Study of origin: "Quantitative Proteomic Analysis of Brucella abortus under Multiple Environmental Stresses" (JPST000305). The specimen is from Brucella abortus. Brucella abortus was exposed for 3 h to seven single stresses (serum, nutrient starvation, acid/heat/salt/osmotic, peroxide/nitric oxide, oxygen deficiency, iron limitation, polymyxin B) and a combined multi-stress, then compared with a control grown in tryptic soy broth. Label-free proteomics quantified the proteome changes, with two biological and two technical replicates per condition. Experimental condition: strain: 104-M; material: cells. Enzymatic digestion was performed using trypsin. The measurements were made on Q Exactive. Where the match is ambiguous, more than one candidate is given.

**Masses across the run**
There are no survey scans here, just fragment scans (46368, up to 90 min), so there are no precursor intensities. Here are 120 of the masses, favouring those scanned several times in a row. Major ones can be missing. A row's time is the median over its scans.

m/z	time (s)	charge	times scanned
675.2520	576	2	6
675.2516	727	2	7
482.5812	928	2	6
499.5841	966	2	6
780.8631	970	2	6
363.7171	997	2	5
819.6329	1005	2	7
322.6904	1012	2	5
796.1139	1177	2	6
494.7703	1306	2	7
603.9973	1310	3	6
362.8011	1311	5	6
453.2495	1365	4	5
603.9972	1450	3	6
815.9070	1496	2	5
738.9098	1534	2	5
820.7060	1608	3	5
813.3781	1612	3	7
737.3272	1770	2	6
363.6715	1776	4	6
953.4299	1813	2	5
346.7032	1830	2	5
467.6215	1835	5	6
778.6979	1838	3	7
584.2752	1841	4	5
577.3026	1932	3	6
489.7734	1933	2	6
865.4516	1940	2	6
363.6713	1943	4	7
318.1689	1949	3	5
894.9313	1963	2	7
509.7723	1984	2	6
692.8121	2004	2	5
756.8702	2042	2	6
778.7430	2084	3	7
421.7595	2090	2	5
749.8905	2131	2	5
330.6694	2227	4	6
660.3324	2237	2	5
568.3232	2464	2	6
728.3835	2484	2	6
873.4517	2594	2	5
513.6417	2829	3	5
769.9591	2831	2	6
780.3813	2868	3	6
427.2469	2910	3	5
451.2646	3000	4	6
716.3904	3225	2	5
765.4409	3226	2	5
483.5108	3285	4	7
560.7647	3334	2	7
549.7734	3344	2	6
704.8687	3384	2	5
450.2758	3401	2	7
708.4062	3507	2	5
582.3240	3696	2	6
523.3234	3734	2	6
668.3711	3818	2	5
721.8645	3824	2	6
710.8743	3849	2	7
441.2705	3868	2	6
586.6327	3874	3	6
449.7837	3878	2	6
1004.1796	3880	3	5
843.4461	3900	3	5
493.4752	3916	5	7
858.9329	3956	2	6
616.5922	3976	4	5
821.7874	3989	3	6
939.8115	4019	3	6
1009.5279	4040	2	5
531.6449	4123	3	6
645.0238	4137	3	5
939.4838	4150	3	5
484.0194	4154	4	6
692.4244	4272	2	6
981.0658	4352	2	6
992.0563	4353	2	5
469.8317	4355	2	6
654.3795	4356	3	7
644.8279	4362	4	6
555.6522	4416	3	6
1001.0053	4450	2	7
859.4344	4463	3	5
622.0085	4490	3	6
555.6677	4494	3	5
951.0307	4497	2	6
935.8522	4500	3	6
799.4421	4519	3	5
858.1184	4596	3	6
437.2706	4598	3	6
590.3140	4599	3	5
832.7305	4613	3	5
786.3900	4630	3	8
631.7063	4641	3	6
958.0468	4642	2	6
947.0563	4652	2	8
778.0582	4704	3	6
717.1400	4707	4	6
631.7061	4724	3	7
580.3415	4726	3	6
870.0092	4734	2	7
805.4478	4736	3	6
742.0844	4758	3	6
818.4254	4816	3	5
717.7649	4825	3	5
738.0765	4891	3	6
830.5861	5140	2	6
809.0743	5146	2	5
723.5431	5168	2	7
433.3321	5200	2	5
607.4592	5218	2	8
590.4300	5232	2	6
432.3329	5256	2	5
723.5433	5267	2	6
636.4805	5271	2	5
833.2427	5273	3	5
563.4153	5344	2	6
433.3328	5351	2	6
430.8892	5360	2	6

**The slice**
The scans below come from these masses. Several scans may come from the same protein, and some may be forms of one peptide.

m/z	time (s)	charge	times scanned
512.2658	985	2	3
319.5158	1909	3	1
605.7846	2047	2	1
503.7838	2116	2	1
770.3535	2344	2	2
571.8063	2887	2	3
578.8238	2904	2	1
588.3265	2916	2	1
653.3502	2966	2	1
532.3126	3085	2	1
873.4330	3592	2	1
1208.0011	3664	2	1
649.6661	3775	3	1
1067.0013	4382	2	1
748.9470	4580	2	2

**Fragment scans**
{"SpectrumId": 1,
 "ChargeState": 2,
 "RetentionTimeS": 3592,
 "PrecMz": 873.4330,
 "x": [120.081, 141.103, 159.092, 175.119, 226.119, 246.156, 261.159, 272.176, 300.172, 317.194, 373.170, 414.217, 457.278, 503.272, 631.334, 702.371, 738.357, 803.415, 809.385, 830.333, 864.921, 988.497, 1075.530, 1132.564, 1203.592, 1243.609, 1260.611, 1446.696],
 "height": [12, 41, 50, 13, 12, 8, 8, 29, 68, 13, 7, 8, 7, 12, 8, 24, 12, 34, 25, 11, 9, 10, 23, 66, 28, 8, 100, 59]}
Assignments:
immonium W: 159.092
y1: 175.119
y2: 246.156
a2: 272.176
b2: 300.172
y3: 317.194
internal-WW: 373.170
y4: 503.272
y5: 631.334
y6: 702.371
y7: 803.415
precursor-NH3^2: 864.921
y9: 988.497
y10: 1075.530
y11: 1132.564
y12: 1203.592
y13: 1260.611
y14: 1446.696
Peptide: IWWGAGSNATAQWAAR
Probability correct: 0.99
Protein: Bacterial luciferase family protein (BruAb1_2026, Q57AK7)

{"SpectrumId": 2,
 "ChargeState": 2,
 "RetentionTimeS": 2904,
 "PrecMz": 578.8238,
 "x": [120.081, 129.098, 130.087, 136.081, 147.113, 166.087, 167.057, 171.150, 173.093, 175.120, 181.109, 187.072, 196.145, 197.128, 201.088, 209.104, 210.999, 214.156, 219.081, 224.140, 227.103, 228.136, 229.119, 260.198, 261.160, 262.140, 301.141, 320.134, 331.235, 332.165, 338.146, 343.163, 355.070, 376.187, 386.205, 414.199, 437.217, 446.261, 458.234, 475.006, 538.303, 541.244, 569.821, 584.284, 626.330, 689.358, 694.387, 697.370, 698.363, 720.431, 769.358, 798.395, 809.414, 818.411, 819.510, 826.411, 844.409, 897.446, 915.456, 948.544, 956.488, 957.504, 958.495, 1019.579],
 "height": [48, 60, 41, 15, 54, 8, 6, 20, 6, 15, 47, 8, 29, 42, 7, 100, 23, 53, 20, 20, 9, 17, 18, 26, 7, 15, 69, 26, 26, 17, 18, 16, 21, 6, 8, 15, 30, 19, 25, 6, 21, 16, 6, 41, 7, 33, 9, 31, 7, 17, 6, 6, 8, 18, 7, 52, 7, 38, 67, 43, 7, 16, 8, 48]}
Assignments:
immonium F: 120.081
y1-NH3: 130.087
y1: 147.113
internal-AE-CO: 173.093
a2: 181.109
internal-AE: 201.088
b2: 209.104
internal-EV: 229.119
y2: 260.198
internal-FL: 261.160
b3-H2O: 320.134
y3: 331.235
b3: 338.146
internal-EVF: 376.187
b4: 437.217
precursor-H2O^2: 569.821
b5: 584.284
b6: 697.370
y6: 720.431
b7: 826.411
b8: 897.446
y8: 948.544
y9: 1019.579
Peptide: HAEVFLEALK
Probability correct: 0.99
Protein: Bacterial luciferase family protein (BruAb1_2026, Q57AK7)

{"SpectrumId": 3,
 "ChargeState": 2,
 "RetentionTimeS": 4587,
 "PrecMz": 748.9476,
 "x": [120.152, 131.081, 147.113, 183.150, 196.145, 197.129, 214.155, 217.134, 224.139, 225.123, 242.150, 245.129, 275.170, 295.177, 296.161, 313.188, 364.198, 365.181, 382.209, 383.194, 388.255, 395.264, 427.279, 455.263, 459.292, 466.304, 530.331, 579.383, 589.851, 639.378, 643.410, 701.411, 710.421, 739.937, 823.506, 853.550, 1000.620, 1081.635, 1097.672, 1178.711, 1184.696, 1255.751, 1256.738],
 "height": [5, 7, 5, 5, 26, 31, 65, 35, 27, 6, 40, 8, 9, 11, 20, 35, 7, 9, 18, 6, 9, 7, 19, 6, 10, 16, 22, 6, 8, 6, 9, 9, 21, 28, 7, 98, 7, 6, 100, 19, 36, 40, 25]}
Assignments:
y1: 147.113
a2: 214.155
internal-PF-CO: 217.134
b2-H2O: 224.139
b2-NH3: 225.123
b2: 242.150
internal-PF: 245.129
y3: 275.170
b3-H2O: 295.177
b3-NH3: 296.161
b3: 313.188
b4-H2O: 382.209
b4-NH3: 383.194
y4: 388.255
internal-PLLA: 395.264
y9^2: 427.279
internal-PFPL: 455.263
y5: 459.292
internal-PLLAA: 466.304
y6: 530.331
internal-PLLAAI: 579.383
y7: 643.410
precursor-H2O^2: 739.937
y9: 853.550
y10: 1000.620
y11: 1097.672
y12: 1184.696
y13: 1255.751
Peptide: QLASPFPLLAAIGAK
Probability correct: 0.99
Protein: Bacterial luciferase family protein (BruAb1_2026, Q57AK7)

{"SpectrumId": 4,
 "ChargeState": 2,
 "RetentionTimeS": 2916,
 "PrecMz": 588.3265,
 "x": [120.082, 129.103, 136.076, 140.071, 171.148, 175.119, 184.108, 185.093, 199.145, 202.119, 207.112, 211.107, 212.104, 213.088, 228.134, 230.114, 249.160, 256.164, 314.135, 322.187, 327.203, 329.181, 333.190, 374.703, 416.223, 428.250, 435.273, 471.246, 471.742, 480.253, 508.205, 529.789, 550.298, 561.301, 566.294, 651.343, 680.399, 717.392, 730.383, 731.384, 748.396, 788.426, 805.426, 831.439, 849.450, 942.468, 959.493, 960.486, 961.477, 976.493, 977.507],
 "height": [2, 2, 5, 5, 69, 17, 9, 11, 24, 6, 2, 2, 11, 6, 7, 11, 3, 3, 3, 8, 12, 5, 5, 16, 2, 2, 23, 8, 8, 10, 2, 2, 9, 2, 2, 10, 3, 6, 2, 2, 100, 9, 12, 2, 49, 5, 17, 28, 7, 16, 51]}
Assignments:
immonium F: 120.082
a2: 171.148
y1: 175.119
b2: 199.145
internal-QT-CO: 202.119
internal-QT-H2O: 212.104
internal-VQ: 228.134
internal-QT: 230.114
internal-PTD: 314.135
y2: 322.187
b3: 327.203
internal-VQT: 329.181
y6^2: 374.703
y7-H2O^2: 416.223
b4: 428.250
y3: 435.273
y8-H2O^2: 480.253
y9-H2O^2: 529.789
y4: 550.298
y5: 651.343
y6-H2O: 730.383
y6: 748.396
y7-H2O: 831.439
y7: 849.450
y8-H2O: 959.493
y8-NH3: 960.486
y8: 977.507
Peptide: VVQTPTDIFR
Probability correct: 0.99
Protein: NarH, respiratory nitrate reductase, beta subunit (narH, Q577B3)
Further peaks fit a co-eluting peptide: VVGMAGVLDSAR (2+), giving b3 256.164, y3 333.190, y5 561.301, y7 717.392, y8 788.426, y10 976.493

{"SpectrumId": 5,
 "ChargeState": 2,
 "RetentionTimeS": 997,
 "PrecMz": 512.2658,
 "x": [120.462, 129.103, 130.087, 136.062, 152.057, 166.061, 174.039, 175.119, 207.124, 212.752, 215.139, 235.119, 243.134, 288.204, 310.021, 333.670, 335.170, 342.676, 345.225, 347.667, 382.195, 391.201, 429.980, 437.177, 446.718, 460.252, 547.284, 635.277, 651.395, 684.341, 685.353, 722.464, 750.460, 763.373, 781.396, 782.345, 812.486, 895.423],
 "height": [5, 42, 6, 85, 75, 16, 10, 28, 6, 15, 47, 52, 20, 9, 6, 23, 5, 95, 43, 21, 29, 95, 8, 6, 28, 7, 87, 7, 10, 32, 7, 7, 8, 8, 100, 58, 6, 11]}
Assignments:
y1: 175.119
internal-PH-CO: 207.124
a2: 215.139
internal-PH: 235.119
b2: 243.134
y2: 288.204
y6-H2O^2: 333.670
y6^2: 342.676
y3: 345.225
y7-H2O^2: 382.195
y7^2: 391.201
internal-PHSD: 437.177
y8-H2O^2: 446.718
y4: 460.252
y5: 547.284
y6: 684.341
y7: 781.396
Peptide: IEPHSDGLR
Probability correct: 0.99
Protein: Bacterial luciferase family protein (BruAb1_2026, Q57AK7)

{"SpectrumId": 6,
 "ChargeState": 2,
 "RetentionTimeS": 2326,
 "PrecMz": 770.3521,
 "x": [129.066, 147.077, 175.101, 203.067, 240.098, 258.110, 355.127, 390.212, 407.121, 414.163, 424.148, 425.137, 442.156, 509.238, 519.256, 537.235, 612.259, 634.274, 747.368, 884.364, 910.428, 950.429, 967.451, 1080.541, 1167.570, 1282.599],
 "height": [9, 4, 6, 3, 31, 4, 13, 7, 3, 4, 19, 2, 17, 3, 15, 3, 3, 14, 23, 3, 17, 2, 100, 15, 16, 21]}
Assignments:
internal-DS: 203.067
b2-H2O: 240.098
b2: 258.110
b3-H2O: 355.127
y3: 390.212
b4-H2O: 442.156
y4: 519.256
b6-H2O: 612.259
y6: 747.368
y7: 910.428
y8-NH3: 950.429
y8: 967.451
y9: 1080.541
y10: 1167.570
y11: 1282.599
Peptide: EQDSIGYIDENTR
Probability correct: 0.99
Protein: Bacterial luciferase family protein (BruAb1_2026, Q57AK7)

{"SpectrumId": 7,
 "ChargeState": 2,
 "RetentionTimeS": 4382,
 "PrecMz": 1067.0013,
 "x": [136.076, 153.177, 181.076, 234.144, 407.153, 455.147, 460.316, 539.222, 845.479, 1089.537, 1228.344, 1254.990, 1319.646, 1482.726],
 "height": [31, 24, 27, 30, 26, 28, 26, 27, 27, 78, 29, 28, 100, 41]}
Assignments:
immonium Y: 136.076
y2: 234.144
b3: 407.153
y4: 460.316
y9: 845.479
y11: 1089.537
y13: 1319.646
y14: 1482.726
Peptide: YENPFYMVEDAGAADLISK
Probability correct: 0.90
Protein: Bacterial luciferase family protein (BruAb1_2026, Q57AK7)

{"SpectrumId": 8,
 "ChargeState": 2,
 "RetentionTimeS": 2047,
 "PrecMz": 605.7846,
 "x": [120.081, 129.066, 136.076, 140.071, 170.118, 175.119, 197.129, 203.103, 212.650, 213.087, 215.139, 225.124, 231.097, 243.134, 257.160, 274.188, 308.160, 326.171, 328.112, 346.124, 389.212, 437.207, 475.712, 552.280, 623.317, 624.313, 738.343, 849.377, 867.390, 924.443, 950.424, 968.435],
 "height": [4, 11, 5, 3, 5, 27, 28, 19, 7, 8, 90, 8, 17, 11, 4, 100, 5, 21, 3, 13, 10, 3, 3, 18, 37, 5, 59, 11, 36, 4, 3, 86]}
Assignments:
immonium Y: 136.076
y1: 175.119
internal-TE-CO: 203.103
internal-TE-H2O: 213.087
a2: 215.139
b2-H2O: 225.124
internal-TE: 231.097
b2: 243.134
y2-NH3: 257.160
y2: 274.188
b3-H2O: 326.171
internal-TED: 346.124
y3: 389.212
y8-H2O^2: 475.712
y4: 552.280
y5: 623.317
y6: 738.343
y7-H2O: 849.377
y7: 867.390
y8-H2O: 950.424
y8: 968.435
Peptide: EITEDAYDVR
Probability correct: 0.99
Protein: NarH, respiratory nitrate reductase, beta subunit (narH, Q577B3)

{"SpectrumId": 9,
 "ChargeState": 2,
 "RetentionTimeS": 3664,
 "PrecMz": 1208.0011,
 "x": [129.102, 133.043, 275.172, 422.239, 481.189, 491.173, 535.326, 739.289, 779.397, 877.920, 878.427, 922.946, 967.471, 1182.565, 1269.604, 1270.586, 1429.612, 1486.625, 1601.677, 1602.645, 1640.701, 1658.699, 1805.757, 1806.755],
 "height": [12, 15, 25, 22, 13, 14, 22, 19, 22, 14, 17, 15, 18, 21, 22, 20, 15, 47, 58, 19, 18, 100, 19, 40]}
Assignments:
y1-H2O: 129.102
immonium C(cam): 133.043
y3: 275.172
y4: 422.239
b5-H2O: 491.173
y5: 535.326
b7-H2O: 739.289
y7: 779.397
y9: 967.471
y12: 1182.565
y13: 1269.604
y14: 1429.612
y15: 1486.625
y16: 1601.677
y17-H2O: 1640.701
y17: 1658.699
y18: 1805.757
y18 M+1: 1806.755
Peptide: GSC(cam)GFTFGN(deam)GC(cam)SGGTSTEDLFGAK
Probability correct: 0.90
Protein: NarH, respiratory nitrate reductase, beta subunit (narH, Q577B3)

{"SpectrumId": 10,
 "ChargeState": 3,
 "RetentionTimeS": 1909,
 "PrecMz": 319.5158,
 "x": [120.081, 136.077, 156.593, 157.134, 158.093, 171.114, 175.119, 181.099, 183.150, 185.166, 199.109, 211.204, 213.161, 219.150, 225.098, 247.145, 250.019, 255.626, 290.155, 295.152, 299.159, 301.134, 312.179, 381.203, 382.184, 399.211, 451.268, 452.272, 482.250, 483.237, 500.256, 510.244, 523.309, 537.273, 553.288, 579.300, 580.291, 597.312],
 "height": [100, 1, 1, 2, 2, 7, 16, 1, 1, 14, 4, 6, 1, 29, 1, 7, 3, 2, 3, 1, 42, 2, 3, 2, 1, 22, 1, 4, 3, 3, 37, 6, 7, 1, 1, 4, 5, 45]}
Assignments:
immonium F: 120.081
y2^2: 156.593
y1-NH3: 158.093
internal-PT-CO: 171.114
y1: 175.119
internal-PT-H2O: 181.099
internal-VI-CO: 185.166
internal-PT: 199.109
internal-VI: 213.161
a2: 219.150
internal-SH: 225.098
b2: 247.145
y5-H2O^2: 290.155
y2-NH3: 295.152
y5^2: 299.159
y2: 312.179
y3-H2O: 381.203
y3-NH3: 382.184
y3: 399.211
y4-H2O: 482.250
y4-NH3: 483.237
y4: 500.256
y5-H2O: 579.300
y5-NH3: 580.291
y5: 597.312
Peptide: FVIPTSHR
Probability correct: 0.99
Protein: NarH, respiratory nitrate reductase, beta subunit (narH, Q577B3)

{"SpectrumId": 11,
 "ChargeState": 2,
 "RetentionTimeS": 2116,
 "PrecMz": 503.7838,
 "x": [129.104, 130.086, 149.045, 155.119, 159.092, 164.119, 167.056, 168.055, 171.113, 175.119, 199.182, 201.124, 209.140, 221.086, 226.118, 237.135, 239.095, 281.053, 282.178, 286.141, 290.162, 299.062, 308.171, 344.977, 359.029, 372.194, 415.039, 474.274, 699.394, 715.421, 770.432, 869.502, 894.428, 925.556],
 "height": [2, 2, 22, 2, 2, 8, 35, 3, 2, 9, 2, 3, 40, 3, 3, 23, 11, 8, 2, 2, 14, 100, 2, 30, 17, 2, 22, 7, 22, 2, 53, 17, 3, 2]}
Assignments:
immonium W: 159.092
y1: 175.119
a2: 209.140
b2: 237.135
b3-H2O: 290.162
b3: 308.171
y6: 699.394
y7: 770.432
y8: 869.502
Peptide: HVAPALGWR
Probability correct: 0.99
Protein: Bacterial luciferase family protein (BruAb1_2026, Q57AK7)

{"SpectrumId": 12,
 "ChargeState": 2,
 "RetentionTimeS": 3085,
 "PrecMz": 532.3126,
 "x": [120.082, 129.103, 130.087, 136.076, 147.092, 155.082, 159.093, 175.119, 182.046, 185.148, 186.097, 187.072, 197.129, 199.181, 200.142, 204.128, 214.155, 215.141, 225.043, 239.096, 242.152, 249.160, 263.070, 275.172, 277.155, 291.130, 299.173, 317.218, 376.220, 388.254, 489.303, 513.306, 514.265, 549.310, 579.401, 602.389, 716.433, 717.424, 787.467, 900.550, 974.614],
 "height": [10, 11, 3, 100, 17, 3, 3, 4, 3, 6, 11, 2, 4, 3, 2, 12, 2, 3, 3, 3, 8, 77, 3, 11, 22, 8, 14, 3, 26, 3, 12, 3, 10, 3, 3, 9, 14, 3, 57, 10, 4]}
Assignments:
y1-H2O: 129.103
y1-NH3: 130.087
immonium Y: 136.076
internal-LT-H2O: 197.129
internal-LT: 215.141
a2: 249.160
y3: 275.172
b2: 277.155
internal-LAN: 299.173
y4: 376.220
y5: 489.303
y6: 602.389
y7: 716.433
y8: 787.467
y9: 900.550
Peptide: YLANLLTAGK
Probability correct: 0.99
Protein: NarH, respiratory nitrate reductase, beta subunit (narH, Q577B3)

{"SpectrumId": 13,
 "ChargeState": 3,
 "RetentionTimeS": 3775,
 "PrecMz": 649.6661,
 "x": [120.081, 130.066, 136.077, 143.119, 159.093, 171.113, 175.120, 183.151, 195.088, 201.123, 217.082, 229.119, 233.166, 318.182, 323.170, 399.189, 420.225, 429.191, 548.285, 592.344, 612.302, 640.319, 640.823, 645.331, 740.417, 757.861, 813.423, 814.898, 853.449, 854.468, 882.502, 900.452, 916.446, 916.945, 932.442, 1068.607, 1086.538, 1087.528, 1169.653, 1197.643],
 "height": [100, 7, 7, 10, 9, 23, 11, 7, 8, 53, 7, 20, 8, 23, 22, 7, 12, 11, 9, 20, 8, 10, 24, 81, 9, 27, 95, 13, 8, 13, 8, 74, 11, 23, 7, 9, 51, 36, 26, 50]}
Assignments:
immonium F: 120.081
a2: 143.119
immonium W: 159.093
b2: 171.113
y1: 175.120
internal-GH: 195.088
internal-LS: 201.123
b3: 318.182
y6^2: 323.170
y4: 420.225
internal-SFGH: 429.191
y5: 548.285
y11^2: 612.302
y6: 645.331
y14^2: 757.861
y8: 813.423
y9: 900.452
y17^2: 916.446
y17^2 M+1: 916.945
y10: 1086.538
Peptide: IGFLSFGHWSPAPQSGTR as its M+2 isotope
Probability correct: 0.99
Protein: Bacterial luciferase family protein (BruAb1_2026, Q57AK7)

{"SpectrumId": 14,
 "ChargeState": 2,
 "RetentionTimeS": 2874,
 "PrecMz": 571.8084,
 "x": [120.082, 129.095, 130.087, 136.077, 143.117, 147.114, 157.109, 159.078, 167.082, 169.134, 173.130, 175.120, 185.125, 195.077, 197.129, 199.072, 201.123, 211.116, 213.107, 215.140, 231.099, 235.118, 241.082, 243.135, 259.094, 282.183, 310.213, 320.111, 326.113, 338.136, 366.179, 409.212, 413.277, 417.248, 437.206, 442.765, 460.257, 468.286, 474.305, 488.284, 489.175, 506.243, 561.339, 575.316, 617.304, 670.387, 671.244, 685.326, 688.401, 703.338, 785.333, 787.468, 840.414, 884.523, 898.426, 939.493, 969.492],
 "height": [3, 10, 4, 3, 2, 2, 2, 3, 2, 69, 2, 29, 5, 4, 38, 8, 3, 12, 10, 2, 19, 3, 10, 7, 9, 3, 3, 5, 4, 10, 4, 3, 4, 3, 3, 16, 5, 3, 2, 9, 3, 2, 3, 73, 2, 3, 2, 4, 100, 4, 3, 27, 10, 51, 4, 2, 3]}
Assignments:
y1-H2O: 157.109
internal-SA: 159.078
internal-PV-CO: 169.134
internal-IS-CO: 173.130
y1: 175.120
internal-PV: 197.129
internal-IS: 201.123
internal-LE-CO: 215.140
a2: 231.099
b2-H2O: 241.082
internal-LE: 243.135
b2: 259.094
internal-PVI: 310.213
b3-H2O: 338.136
y3: 417.248
b4-H2O: 437.206
y8^2: 442.765
internal-PVISA: 468.286
y4: 488.284
y5: 575.316
y6-H2O: 670.387
y6: 688.401
y7: 787.468
y8: 884.523
Peptide: EEPVISALER
Probability correct: 0.99
Protein: NarH, respiratory nitrate reductase, beta subunit (narH, Q577B3)

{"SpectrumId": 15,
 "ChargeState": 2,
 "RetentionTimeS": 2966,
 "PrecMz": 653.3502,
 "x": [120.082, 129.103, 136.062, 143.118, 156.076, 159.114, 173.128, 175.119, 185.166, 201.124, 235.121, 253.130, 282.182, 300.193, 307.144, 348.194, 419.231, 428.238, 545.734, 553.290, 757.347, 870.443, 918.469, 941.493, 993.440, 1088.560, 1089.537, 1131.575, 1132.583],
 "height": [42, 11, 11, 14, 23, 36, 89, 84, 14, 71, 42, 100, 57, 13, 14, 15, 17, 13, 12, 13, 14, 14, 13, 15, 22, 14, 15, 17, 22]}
Assignments:
immonium F: 120.082
a2: 173.128
y1: 175.119
b2: 201.124
b3: 348.194
b4: 419.231
y3-H2O: 428.238
y9^2: 553.290
y6-NH3: 757.347
y7-NH3: 870.443
y8-NH3: 941.493
y9-NH3: 1088.560
b10: 1131.575
b10 M+1: 1132.583
Peptide: SIFALVNDRDR
Probability correct: 0.80
Protein: Bacterial luciferase family protein (BruAb1_2026, Q57AK7), if the peptide is right

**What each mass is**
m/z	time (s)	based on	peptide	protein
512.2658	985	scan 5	IEPHSDGLR	Bacterial luciferase family protein (Q57AK7)
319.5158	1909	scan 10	FVIPTSHR	narH
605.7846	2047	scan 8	EITEDAYDVR	narH
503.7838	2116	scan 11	HVAPALGWR	Bacterial luciferase family protein (Q57AK7)
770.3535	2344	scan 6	EQDSIGYIDENTR	Bacterial luciferase family protein (Q57AK7)
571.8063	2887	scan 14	EEPVISALER	narH
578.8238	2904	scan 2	HAEVFLEALK	Bacterial luciferase family protein (Q57AK7)
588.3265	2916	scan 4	VVQTPTDIFR	narH
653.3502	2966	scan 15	SIFALVNDRDR (uncertain)	Bacterial luciferase family protein (Q57AK7), if the peptide is right
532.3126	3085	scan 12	YLANLLTAGK	narH
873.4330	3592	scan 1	IWWGAGSNATAQWAAR	Bacterial luciferase family protein (Q57AK7)
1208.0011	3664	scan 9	GSC(cam)GFTFGN(deam)GC(cam)SGGTSTEDLFGAK	narH
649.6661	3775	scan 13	IGFLSFGHWSPAPQSGTR as its M+2 isotope	Bacterial luciferase family protein (Q57AK7)
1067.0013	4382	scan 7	YENPFYMVEDAGAADLISK	Bacterial luciferase family protein (Q57AK7)
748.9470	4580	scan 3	QLASPFPLLAAIGAK	Bacterial luciferase family protein (Q57AK7)

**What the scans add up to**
- Scans 1, 2, 3, 5, 6, 7, 11 and 13: 8 peptides of Bacterial luciferase family protein (BruAb1_2026, Q57AK7). These scans cover residues 4-21, 55-69, 84-102, 141-150, 172-180, 183-198, 267-279 and 332-340 of its 340 residues. Scan 15 may belong here too.
- Scans 4, 8, 9, 10, 12 and 14: 6 peptides of NarH, respiratory nitrate reductase, beta subunit (narH, Q577B3). These scans cover residues 388-407, 455-496 and 500-509 of its 512 residues.